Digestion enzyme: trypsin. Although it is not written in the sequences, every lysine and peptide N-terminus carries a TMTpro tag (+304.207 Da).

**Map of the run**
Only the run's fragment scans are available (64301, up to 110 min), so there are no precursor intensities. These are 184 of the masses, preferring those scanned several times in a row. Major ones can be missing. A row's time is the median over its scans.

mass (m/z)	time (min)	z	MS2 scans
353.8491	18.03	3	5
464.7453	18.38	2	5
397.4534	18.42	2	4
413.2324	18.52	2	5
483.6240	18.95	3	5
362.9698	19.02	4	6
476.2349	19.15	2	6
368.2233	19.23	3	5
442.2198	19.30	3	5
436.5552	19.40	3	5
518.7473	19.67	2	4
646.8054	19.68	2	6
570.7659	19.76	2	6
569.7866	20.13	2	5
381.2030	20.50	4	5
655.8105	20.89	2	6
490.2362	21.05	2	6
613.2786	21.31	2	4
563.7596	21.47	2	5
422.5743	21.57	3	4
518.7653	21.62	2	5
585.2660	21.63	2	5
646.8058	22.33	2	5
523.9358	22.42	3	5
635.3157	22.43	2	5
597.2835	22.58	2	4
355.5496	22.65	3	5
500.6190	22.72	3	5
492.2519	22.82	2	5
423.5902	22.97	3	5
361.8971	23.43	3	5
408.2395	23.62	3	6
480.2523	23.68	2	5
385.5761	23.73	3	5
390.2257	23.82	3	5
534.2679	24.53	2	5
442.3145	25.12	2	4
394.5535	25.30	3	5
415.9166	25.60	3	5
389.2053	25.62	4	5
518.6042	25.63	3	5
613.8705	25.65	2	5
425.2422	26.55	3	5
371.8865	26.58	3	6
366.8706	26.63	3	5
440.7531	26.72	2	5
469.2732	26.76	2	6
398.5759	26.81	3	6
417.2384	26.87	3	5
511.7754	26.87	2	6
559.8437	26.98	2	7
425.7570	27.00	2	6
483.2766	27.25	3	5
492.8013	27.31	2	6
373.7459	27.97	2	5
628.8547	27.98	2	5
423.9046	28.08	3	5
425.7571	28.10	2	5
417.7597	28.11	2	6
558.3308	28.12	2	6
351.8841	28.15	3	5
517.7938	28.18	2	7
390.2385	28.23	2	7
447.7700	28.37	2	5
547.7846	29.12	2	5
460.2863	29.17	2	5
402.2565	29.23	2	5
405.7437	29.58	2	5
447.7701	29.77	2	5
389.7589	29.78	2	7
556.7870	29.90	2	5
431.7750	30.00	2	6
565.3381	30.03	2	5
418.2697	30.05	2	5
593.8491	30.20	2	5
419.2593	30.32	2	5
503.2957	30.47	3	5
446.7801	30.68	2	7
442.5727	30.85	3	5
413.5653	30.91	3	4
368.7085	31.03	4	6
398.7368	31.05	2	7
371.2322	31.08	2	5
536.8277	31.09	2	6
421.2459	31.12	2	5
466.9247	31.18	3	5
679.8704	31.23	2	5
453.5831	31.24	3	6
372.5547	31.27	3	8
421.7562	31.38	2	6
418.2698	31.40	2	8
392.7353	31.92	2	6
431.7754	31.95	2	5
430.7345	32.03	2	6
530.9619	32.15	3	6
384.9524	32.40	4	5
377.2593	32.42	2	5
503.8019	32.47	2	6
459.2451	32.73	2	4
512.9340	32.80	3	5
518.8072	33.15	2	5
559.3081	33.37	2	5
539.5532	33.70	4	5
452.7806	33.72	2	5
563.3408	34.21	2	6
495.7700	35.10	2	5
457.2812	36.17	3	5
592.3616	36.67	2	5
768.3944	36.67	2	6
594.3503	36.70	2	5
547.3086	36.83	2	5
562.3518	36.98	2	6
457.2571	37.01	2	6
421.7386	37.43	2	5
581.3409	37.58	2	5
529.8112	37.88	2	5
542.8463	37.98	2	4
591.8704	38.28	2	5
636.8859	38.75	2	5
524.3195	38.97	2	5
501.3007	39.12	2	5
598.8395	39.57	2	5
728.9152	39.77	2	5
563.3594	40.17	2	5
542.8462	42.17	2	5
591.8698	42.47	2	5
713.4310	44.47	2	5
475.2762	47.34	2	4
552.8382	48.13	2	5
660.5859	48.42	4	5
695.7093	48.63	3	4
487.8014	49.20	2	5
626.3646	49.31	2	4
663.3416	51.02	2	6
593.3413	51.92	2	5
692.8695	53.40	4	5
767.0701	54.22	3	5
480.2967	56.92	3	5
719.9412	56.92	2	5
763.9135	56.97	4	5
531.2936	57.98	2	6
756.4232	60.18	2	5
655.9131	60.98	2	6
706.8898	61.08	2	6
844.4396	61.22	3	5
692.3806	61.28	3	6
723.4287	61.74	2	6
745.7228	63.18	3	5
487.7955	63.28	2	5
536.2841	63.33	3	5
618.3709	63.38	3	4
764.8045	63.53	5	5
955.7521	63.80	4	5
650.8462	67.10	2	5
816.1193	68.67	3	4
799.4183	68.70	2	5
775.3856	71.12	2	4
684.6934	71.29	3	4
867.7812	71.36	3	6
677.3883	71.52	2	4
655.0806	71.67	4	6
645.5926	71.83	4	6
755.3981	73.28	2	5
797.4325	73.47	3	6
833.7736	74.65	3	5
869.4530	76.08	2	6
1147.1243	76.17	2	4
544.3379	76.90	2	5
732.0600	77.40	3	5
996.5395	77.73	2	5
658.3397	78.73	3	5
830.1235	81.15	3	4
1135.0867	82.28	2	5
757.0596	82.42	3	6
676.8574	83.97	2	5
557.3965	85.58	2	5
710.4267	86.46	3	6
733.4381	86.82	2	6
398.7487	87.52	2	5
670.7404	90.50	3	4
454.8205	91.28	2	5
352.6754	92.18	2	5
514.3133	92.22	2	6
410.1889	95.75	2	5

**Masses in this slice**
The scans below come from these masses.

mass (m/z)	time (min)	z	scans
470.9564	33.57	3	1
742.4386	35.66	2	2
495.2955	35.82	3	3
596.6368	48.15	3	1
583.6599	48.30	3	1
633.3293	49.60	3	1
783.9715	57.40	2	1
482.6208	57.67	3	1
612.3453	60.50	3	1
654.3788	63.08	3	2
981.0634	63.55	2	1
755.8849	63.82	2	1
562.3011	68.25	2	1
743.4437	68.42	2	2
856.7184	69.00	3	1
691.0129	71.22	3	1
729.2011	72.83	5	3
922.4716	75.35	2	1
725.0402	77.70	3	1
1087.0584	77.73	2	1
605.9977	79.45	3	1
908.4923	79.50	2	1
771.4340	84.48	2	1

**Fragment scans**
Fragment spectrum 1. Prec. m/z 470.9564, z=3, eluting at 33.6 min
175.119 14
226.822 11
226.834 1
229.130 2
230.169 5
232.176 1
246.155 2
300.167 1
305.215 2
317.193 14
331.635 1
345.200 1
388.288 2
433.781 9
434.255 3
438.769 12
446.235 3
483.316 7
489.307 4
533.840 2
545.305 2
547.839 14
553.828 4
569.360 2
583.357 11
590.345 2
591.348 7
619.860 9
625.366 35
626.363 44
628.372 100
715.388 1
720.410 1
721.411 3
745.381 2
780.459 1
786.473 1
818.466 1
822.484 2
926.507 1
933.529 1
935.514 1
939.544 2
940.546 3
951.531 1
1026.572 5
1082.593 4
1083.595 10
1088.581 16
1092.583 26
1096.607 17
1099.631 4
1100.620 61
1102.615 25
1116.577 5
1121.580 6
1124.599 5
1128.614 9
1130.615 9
Best candidate: EKVEAAR
Estimated confidence: confident, 99%
Fragment assignments:
* 317.193 = y3
* 547.839 = b4^2
* 175.119 = y1
* 583.357 = b5^2
* 433.781 = b2^2
* 483.316 = b3^2
* 489.307 = y6^2
* 446.235 = y4
* 434.255 = b1
* 545.305 = y5
* 305.215 = tag ion
* 229.130 = y2-NH3
* 246.155 = y2
* 300.167 = y3-NH3

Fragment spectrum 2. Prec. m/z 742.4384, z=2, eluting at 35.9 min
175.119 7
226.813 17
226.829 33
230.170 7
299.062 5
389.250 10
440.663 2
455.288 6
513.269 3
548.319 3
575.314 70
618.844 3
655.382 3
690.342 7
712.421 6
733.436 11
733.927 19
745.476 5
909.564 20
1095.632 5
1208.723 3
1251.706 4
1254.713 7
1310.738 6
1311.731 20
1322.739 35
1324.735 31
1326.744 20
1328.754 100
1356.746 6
Best candidate: GKN(deam)GELTR
Estimated confidence: confident, 99%
Fragment assignments:
* 575.314 = y5
* 909.564 = b3
* 733.927 = p-NH3^2
* 733.436 = p-H2O^2
* 389.250 = y3
* 690.342 = y6
* 175.119 = y1
* 1095.632 = b5
* 655.382 = b7^2
* 1208.723 = b6
* 548.319 = b5^2

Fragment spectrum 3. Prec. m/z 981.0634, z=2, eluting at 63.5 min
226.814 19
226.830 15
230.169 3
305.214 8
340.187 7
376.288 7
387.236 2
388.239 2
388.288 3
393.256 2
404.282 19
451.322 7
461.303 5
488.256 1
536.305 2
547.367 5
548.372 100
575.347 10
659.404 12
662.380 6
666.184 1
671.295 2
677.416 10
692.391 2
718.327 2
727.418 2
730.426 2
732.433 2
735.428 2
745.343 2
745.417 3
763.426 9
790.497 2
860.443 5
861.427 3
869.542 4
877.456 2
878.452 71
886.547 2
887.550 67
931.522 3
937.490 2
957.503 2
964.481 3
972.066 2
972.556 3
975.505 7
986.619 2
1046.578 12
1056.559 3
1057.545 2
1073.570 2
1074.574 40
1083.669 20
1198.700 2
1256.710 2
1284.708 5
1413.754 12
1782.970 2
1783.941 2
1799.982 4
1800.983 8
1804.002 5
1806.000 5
Best candidate: VGNSTDPVPLEPK
Estimated confidence: confident, 99%
Fragment assignments:
* 548.372 = y2
* 878.452 = b6
* 887.550 = y5
* 1074.574 = b8
* 1083.669 = y7
* 404.282 = b1
* 1046.578 = a8
* 1413.754 = b11
* 659.404 = y3-H2O
* 677.416 = y3
* 575.347 = b3
* 763.426 = b5
* 305.214 = tag ion
* 376.288 = a1
* 451.322 = y1
* 340.187 = internal PLE
* 975.505 = b7
* 662.380 = b4
* 860.443 = b6-H2O
* 461.303 = b2
* 1284.708 = b10
* 869.542 = y5-H2O
* 1056.559 = b8-H2O
* 861.427 = b6-NH3
* 972.556 = p-NH3^2
* 745.417 = b5-H2O
* 536.305 = internal PVPLE
* 986.619 = y6
* 957.503 = b7-H2O
* 790.497 = y4
* 1256.710 = a10
* 735.428 = a5
* 1198.700 = y8
* 1057.545 = b8-NH3

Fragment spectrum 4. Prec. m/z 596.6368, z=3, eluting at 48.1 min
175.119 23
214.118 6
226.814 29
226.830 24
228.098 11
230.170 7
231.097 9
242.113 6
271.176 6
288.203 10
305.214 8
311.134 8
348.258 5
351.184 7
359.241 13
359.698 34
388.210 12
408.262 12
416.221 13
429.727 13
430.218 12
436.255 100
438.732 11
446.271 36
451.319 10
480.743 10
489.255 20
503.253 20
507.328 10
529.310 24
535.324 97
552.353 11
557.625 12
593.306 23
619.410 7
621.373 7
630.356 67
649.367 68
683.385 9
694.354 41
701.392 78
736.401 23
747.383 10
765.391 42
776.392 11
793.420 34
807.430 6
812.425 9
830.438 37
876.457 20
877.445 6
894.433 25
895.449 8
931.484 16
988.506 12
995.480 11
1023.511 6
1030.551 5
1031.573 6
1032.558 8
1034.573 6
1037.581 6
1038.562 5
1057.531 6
Best candidate: MVNSGTEATM(ox)SAIR
Estimated confidence: confident, 99%
Fragment assignments:
* 436.255 = b1
* 535.324 = b2
* 701.392 = y7-CH4SO
* 649.367 = b3
* 630.356 = y6-CH4SO
* 765.391 = y7
* 694.354 = y6
* 830.438 = y8-CH4SO
* 446.271 = y4
* 793.420 = b5
* 894.433 = y8
* 529.310 = y5-CH4SO
* 593.306 = y5
* 736.401 = b4
* 175.119 = y1
* 876.457 = b6-H2O
* 931.484 = y9-CH4SO
* 359.241 = y3
* 988.506 = y10-CH4SO
* 408.262 = a1
* 995.480 = y9
* 776.392 = b5-NH3
* 507.328 = a2
* 747.383 = y7-H2O
* 288.203 = y2
* 231.097 = internal TE
* 305.214 = tag ion
* 621.373 = a3
* 214.118 = internal VN
* 1023.511 = b7
* 877.445 = b6-NH3
* 271.176 = y2-NH3

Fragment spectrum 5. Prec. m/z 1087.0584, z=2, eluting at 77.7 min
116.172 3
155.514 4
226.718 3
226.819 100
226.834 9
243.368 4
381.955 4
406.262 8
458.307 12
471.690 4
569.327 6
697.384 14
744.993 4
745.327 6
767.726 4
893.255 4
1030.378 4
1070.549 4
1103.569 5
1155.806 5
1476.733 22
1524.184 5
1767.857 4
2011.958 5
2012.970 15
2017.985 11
Best candidate: TYQPFESTVNEDLLGR
Estimated confidence: fairly confident, 90%
Fragment assignments:
* 1476.733 = y13
* 697.384 = b3
* 458.307 = y4
* 406.262 = b1
* 569.327 = b2
* 1103.569 = y10
* 1767.857 = y15
* 1070.549 = b6

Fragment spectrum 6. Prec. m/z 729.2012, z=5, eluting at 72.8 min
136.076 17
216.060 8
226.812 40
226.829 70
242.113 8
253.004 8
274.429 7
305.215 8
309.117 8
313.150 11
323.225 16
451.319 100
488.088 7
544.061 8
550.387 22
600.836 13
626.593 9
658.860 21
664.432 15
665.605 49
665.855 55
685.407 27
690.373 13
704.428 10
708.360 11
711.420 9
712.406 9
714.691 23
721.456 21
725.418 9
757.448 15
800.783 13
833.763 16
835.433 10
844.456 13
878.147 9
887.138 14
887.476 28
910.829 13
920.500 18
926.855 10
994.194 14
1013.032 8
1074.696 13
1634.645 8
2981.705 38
Best candidate: no confident match

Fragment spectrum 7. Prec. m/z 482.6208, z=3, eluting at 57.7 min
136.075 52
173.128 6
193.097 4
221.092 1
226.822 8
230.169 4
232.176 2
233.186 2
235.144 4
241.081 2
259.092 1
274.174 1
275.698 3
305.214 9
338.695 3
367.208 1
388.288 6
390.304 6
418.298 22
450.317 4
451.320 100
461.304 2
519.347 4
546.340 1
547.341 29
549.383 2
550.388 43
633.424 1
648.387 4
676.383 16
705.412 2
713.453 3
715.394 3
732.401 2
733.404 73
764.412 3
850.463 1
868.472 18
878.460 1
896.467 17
Best candidate: LEEGYVK
Estimated confidence: confident, 99%
Fragment assignments:
* 451.320 = y1
* 733.404 = b4
* 136.075 = immonium Y
* 550.388 = y2
* 547.341 = b2
* 418.298 = b1
* 868.472 = a5
* 896.467 = b5
* 676.383 = b3
* 305.214 = tag ion
* 390.304 = a1
* 193.097 = internal GY-CO
* 519.347 = a2
* 648.387 = a3
* 715.394 = b4-H2O
* 713.453 = y3
* 275.698 = y2^2
* 705.412 = a4
* 241.081 = internal EE-H2O
* 259.092 = internal EE
* 878.460 = b5-H2O
* 221.092 = internal GY

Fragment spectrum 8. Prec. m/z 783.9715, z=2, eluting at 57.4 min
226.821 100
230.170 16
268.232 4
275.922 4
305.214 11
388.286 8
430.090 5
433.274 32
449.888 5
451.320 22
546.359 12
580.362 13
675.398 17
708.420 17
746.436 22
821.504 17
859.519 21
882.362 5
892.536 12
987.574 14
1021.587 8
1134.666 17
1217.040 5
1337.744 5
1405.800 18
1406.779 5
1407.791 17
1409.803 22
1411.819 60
Best candidate: QIEALQQ(deam)K
Estimated confidence: confident, 99%
Fragment assignments:
* 433.274 = b1
* 746.436 = b4
* 451.320 = y1
* 859.519 = b5
* 1134.666 = y7
* 675.398 = b3
* 708.420 = y3
* 821.504 = y4
* 987.574 = b6
* 580.362 = y2
* 546.359 = b2
* 892.536 = y5
* 305.214 = tag ion
* 1021.587 = y6

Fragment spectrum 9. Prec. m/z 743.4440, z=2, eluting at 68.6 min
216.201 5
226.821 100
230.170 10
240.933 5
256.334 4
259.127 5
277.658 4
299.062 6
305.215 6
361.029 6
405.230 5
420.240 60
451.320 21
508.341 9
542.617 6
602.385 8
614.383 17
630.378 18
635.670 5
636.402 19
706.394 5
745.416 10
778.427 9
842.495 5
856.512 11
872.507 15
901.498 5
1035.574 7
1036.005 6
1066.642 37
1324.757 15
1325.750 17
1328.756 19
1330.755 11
Best candidate: DPLIEYK
Estimated confidence: fairly confident, 85%
Other possibilities: something else (doubtful, 15%)
Fragment assignments:
* 420.240 = b1
* 1066.642 = y6
* 451.320 = y1
* 630.378 = b3
* 614.383 = y2
* 872.507 = b5
* 856.512 = y4
* 602.385 = a3
* 1035.574 = b6
* 305.215 = tag ion

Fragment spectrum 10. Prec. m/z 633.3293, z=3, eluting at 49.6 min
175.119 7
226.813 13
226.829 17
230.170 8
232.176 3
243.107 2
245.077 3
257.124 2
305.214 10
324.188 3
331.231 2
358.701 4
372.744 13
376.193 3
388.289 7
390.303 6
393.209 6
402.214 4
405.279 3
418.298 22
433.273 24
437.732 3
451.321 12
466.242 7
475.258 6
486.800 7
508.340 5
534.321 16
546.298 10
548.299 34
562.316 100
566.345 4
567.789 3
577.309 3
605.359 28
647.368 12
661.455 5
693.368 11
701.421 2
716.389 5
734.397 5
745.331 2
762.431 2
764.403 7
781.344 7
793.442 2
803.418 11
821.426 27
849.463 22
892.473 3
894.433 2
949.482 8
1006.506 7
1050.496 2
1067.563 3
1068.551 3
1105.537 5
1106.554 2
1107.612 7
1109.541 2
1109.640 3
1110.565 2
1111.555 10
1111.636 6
Best candidate: GADVSSAGQGAFAVNSR
Estimated confidence: confident, 99%
Fragment assignments:
* 548.299 = b3
* 821.426 = b6
* 433.273 = b2
* 647.368 = b4
* 693.368 = y6
* 803.418 = b6-H2O
* 305.214 = tag ion
* 546.298 = y5
* 949.482 = b8
* 466.242 = y9-H2O^2
* 1006.506 = y10
* 175.119 = y1
* 764.403 = y7
* 475.258 = y4
* 734.397 = b5
* 716.389 = b5-H2O
* 402.214 = y8-H2O^2
* 405.279 = a2
* 376.193 = y3
* 892.473 = b7
* 257.124 = internal AGQ
* 243.107 = internal GQG

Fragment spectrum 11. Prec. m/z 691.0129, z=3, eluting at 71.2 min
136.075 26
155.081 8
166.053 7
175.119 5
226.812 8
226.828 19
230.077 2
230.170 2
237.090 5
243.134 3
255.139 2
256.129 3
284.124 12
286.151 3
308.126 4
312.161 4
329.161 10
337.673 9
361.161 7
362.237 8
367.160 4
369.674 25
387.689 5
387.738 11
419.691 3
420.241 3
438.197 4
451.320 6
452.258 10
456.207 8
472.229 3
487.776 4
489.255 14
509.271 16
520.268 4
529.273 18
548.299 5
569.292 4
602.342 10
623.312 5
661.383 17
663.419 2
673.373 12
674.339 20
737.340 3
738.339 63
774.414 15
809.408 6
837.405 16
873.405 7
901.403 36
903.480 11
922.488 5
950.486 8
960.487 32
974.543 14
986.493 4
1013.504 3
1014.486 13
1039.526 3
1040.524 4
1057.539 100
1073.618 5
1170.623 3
Best candidate: GM(ox)NDYLPGETAIWQR
Estimated confidence: confident, 99%
Fragment assignments:
* 1057.539 = y9
* 738.339 = b4
* 901.403 = b5
* 960.487 = y8
* 136.075 = immonium Y
* 674.339 = b4-CH4SO
* 529.273 = y9^2
* 837.405 = b5-CH4SO
* 509.271 = b2
* 489.255 = y3
* 1014.486 = b6
* 673.373 = y5
* 284.124 = internal PGE
* 602.342 = y4
* 155.081 = internal PG
* 362.237 = b1
* 456.207 = internal PGETA
* 950.486 = b6-CH4SO
* 873.405 = a5
* 623.312 = b3
* 175.119 = y1
* 520.268 = y9-H2O^2
* 569.292 = internal PGETAI
* 986.493 = a6
* 1040.524 = y9-H2O iso1
* 1170.623 = y10
* 286.151 = y2-NH3
* 1039.526 = y9-H2O
* 472.229 = y3-NH3
* 230.077 = internal ND

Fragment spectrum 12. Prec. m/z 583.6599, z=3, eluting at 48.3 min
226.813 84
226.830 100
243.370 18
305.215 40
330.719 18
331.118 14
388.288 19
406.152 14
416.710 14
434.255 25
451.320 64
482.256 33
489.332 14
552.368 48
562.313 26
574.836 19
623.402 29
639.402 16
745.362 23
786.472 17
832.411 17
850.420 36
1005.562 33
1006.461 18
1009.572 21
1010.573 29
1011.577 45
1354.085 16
Best candidate: EQSSNLYATK
Estimated confidence: confident, 99%
Fragment assignments:
* 451.320 = y1
* 552.368 = y2
* 305.215 = tag ion
* 850.420 = b5
* 623.402 = y3
* 562.313 = b2
* 434.255 = b1
* 786.472 = y4
* 832.411 = b5-H2O

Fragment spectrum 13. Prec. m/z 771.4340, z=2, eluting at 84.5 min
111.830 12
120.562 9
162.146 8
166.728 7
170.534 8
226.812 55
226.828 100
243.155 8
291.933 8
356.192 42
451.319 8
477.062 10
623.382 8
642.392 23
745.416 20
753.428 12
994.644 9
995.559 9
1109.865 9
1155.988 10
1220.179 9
Best candidate: not identified

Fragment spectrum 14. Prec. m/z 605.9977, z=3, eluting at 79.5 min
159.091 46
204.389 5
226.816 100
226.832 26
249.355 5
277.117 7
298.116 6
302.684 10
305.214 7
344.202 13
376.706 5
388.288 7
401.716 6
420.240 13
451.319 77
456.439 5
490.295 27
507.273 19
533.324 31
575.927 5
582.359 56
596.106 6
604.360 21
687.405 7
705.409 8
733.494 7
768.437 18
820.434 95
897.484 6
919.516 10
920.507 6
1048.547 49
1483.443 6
Best candidate: DIATN(deam)VEWMK
Estimated confidence: confident, 99%
Fragment assignments:
* 820.434 = b5
* 451.319 = y1
* 582.359 = y2
* 1048.547 = b7
* 159.091 = immonium W
* 533.324 = b2
* 604.360 = b3
* 768.437 = y3
* 420.240 = b1
* 705.409 = b4
* 305.214 = tag ion
* 687.405 = b4-H2O
* 897.484 = y4

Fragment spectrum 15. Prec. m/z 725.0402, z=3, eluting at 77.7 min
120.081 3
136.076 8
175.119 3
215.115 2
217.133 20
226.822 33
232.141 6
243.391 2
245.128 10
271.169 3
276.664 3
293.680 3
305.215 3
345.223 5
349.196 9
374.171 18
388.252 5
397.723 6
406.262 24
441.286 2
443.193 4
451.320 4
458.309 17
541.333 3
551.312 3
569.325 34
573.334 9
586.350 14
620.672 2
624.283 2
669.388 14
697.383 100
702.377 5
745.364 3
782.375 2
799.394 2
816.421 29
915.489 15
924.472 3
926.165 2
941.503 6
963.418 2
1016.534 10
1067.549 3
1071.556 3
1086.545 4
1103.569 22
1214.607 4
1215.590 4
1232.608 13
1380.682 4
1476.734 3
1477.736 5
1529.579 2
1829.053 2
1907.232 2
Same neutral mass as scan 5, at another charge and at about the same time. Shared peaks include that scan's b1, b2, b3, y4, y10 and y13.
Best candidate: TYQPFESTVNEDLLGR
Estimated confidence: confident, 99%
Fragment assignments:
* 697.383 = b3
* 569.325 = b2
* 816.421 = y7
* 406.262 = b1
* 1103.569 = y10
* 217.133 = internal PF-CO
* 374.171 = internal PFE
* 458.309 = y4
* 915.489 = y8
* 669.388 = a3
* 1232.608 = y11
* 1016.534 = y9
* 245.128 = internal PF
* 573.334 = y5
* 136.076 = immonium Y
* 232.141 = y2
* 941.503 = b5
* 702.377 = y6
* 1477.736 = y13 iso1
* 345.223 = y3
* 1086.545 = y10-NH3
* 1215.590 = y11-NH3
* 1214.607 = y11-H2O
* 175.119 = y1
* 541.333 = a2
* 551.312 = b2-H2O
* 1476.734 = y13
* 305.215 = tag ion
* 120.081 = immonium F
* 924.472 = b5-NH3
* 799.394 = y7-NH3
* 215.115 = y2-NH3
* 441.286 = y4-NH3

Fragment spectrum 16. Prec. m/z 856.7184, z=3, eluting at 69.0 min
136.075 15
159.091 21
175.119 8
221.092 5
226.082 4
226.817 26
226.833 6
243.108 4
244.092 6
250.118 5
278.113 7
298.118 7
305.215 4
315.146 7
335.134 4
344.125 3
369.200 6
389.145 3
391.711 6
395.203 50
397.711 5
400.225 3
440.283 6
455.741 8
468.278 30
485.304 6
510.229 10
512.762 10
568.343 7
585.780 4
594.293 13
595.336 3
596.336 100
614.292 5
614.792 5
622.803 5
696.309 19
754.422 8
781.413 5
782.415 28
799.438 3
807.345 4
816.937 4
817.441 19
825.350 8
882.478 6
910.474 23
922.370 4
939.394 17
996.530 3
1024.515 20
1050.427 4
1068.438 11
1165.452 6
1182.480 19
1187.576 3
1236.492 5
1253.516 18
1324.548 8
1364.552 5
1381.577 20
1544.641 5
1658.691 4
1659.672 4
Best candidate: YQWQNYGAANENEWDGYR
Estimated confidence: confident, 99%
Fragment assignments:
* 596.336 = b2
* 395.203 = y3
* 468.278 = b1
* 782.415 = b3
* 910.474 = b4
* 159.091 = immonium W
* 1381.577 = y12
* 1024.515 = b5
* 1182.480 = y9
* 696.309 = y5
* 1253.516 = y10
* 939.394 = y7
* 136.075 = immonium Y
* 1068.438 = y8
* 510.229 = y4
* 754.422 = a3
* 1324.548 = y11
* 825.350 = y6
* 175.119 = y1
* 278.113 = internal NY
* 568.343 = a2
* 315.146 = internal QW
* 244.092 = internal NE
* 1165.452 = y9-NH3
* 440.283 = a1
* 882.478 = a4
* 1544.641 = y13
* 1364.552 = y12-NH3
* 221.092 = internal YG
* 1236.492 = y10-NH3
* 250.118 = internal NY-CO
* 1658.691 = y14
* 243.108 = internal QN
* 335.134 = internal NYG
* 1050.427 = y8-H2O
* 305.215 = tag ion
* 922.370 = y7-NH3
* 226.082 = internal NE-H2O
* 807.345 = y6-H2O
* 1187.576 = b6

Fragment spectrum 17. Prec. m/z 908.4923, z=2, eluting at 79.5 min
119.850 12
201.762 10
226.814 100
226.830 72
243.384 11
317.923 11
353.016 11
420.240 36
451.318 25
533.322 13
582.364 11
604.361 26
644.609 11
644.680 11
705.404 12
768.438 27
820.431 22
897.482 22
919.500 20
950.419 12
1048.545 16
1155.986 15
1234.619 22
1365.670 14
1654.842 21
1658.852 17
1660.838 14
The same neutral mass as scan 14, at another charge and at about the same time. Shared peaks include scan 14's b3, b4, b5, b7, y1, y2, y3 and y4.
Best candidate: DIATN(deam)VEWMK
Estimated confidence: confident, 98%
Fragment assignments:
* 420.240 = b1
* 768.438 = y3
* 604.361 = b3
* 451.318 = y1
* 897.482 = y4
* 820.431 = b5
* 1234.619 = b8
* 919.500 = b6
* 1048.545 = b7
* 1365.670 = b9
* 533.322 = b2
* 705.404 = b4
* 582.364 = y2

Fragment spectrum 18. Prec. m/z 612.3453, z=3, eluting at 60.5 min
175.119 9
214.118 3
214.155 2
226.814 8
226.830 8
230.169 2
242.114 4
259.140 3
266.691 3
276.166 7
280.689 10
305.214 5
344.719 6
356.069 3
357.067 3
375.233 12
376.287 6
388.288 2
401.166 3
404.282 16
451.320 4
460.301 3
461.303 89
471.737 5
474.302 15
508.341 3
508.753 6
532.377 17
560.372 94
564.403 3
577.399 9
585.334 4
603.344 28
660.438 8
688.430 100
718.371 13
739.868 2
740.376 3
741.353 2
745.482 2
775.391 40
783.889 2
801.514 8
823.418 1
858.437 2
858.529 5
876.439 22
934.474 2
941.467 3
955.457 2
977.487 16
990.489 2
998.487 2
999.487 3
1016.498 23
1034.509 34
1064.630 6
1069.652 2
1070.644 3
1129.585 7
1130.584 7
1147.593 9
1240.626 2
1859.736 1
Best candidate: VGVQIGTTGDEVVTR
Estimated confidence: confident, 99%
Fragment assignments:
* 688.430 = b4
* 560.372 = b3
* 461.303 = b2
* 775.391 = y7
* 1034.509 = y10
* 603.344 = y5
* 1016.498 = y10-H2O
* 876.439 = y8
* 532.377 = a3
* 404.282 = b1
* 977.487 = y9
* 474.302 = y4
* 718.371 = y6
* 375.233 = y3
* 175.119 = y1
* 1147.593 = y11
* 660.438 = a4
* 801.514 = b5
* 1130.584 = y11-H2O iso1
* 1129.585 = y11-H2O
* 276.166 = y2
* 376.287 = a1
* 508.753 = y10-H2O^2
* 305.214 = tag ion
* 858.529 = b6
* 585.334 = y5-H2O
* 401.166 = internal GDEV
* 259.140 = y2-NH3
* 858.437 = y8-H2O

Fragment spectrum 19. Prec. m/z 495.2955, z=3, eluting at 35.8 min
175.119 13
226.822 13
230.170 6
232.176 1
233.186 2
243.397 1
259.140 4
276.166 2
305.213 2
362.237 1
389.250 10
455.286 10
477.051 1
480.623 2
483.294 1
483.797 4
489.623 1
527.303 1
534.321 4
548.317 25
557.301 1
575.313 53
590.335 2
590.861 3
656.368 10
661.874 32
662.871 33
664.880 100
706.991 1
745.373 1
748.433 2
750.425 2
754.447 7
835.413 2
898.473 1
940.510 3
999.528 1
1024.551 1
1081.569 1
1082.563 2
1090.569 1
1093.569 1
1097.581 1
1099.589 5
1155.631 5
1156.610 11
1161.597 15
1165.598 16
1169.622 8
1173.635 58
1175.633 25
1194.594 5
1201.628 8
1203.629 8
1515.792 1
Same neutral mass as scan 2, in a different charge state and at about the same time. The peaks in common include scan 2's b5^2, y1, y3 and y5.
Best candidate: GKN(deam)GELTR
Estimated confidence: confident, 99%
Fragment assignments:
* 575.313 = y5
* 548.317 = b5^2
* 175.119 = y1
* 389.250 = y3
* 455.286 = b3^2
* 483.797 = b4^2
* 259.140 = y2-NH3
* 276.166 = y2
* 305.213 = tag ion
* 362.237 = b1
* 489.623 = p-NH3^3
* 557.301 = y5-H2O

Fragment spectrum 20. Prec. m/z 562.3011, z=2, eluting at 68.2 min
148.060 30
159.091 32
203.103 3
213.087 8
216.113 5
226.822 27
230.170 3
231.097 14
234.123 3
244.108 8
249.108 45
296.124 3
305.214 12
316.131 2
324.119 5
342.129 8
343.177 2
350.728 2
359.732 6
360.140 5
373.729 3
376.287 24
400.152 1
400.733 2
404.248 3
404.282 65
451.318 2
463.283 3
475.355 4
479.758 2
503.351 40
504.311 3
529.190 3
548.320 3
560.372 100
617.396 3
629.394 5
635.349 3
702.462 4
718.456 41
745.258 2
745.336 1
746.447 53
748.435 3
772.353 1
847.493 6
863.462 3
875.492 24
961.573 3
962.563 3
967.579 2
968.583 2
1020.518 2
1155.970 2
Best candidate: VVGWETE
Estimated confidence: fairly confident, 90%
Fragment assignments:
* 560.372 = b3
* 404.282 = b1
* 746.447 = b4
* 249.108 = y2
* 718.456 = a4
* 503.351 = b2
* 159.091 = immonium W
* 148.060 = y1
* 875.492 = b5
* 376.287 = a1
* 231.097 = y2-H2O
* 305.214 = tag ion
* 244.108 = internal GW
* 847.493 = a5
* 216.113 = internal GW-CO
* 360.140 = y3-H2O
* 475.355 = a2
* 343.177 = internal VGW
* 316.131 = internal WE

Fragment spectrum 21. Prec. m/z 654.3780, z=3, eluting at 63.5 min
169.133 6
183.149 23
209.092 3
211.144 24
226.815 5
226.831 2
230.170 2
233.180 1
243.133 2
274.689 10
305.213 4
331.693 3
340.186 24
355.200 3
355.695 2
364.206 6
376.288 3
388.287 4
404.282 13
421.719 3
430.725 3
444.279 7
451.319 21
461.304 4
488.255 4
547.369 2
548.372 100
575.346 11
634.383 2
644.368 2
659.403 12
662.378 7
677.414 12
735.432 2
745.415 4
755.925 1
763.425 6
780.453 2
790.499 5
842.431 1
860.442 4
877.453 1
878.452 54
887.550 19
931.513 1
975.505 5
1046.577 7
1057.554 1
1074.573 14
The same neutral mass as scan 3, in a different charge state and at about the same time. The peaks in common include that scan's b6, b7, b8, y1, y2, y3, y4 and y5.
Best candidate: VGNSTDPVPLEPK
Estimated confidence: confident, 99%
Fragment assignments:
* 548.372 = y2
* 878.452 = b6
* 211.144 = internal PL
* 340.186 = internal PLE
* 183.149 = internal PL-CO
* 451.319 = y1
* 887.550 = y5
* 1074.573 = b8
* 404.282 = b1
* 659.403 = y3-H2O
* 677.414 = y3
* 575.346 = b3
* 274.689 = y2^2
* 662.378 = b4
* 1046.577 = a8
* 444.279 = y5^2
* 763.425 = b5
* 975.505 = b7
* 790.499 = y4
* 305.213 = tag ion
* 461.304 = b2
* 745.415 = b5-H2O
* 860.442 = b6-H2O
* 376.288 = a1
* 243.133 = internal LE
* 634.383 = a4
* 644.368 = b4-H2O
* 735.432 = a5
* 1057.554 = b8-NH3

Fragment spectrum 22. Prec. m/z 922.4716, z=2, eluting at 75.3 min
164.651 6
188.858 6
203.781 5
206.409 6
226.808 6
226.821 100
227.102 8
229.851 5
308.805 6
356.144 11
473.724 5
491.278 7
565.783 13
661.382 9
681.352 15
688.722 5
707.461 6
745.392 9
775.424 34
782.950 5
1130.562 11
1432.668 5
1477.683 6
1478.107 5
Best candidate: unidentified

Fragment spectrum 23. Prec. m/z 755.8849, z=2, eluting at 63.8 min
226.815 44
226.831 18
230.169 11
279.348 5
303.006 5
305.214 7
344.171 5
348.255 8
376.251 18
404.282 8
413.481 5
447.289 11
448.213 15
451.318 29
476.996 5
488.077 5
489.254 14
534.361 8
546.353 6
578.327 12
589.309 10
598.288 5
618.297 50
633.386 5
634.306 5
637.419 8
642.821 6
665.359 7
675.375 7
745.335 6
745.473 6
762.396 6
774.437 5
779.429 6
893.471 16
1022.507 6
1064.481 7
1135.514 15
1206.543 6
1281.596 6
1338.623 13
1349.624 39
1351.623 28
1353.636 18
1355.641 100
Best candidate: AAMSLDEQWR
Estimated confidence: confident, 99%
Fragment assignments:
* 618.297 = y4
* 376.251 = b1
* 893.471 = b6
* 1135.514 = y9
* 489.254 = y3
* 578.327 = b3
* 447.289 = b2
* 348.255 = a1
* 305.214 = tag ion
* 665.359 = b4
* 1064.481 = y8
* 1022.507 = b7
* 344.171 = y2-NH3

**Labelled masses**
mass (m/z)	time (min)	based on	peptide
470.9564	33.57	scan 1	EKVEAAR
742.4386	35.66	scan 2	GKN(deam)GELTR
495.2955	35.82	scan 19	GKN(deam)GELTR
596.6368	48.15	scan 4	MVNSGTEATM(ox)SAIR
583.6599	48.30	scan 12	EQSSNLYATK
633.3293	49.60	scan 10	GADVSSAGQGAFAVNSR
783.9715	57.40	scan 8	QIEALQQ(deam)K
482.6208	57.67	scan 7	LEEGYVK
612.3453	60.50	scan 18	VGVQIGTTGDEVVTR
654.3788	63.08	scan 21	VGNSTDPVPLEPK
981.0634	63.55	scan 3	VGNSTDPVPLEPK
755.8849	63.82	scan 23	AAMSLDEQWR
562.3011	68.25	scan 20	VVGWETE
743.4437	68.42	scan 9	DPLIEYK
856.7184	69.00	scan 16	YQWQNYGAANENEWDGYR
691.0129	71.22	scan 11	GM(ox)NDYLPGETAIWQR
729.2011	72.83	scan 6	unassigned
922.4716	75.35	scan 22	unassigned
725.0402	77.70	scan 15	TYQPFESTVNEDLLGR
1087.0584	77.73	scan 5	TYQPFESTVNEDLLGR
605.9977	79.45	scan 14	DIATN(deam)VEWMK
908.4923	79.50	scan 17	DIATN(deam)VEWMK
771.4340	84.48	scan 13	unassigned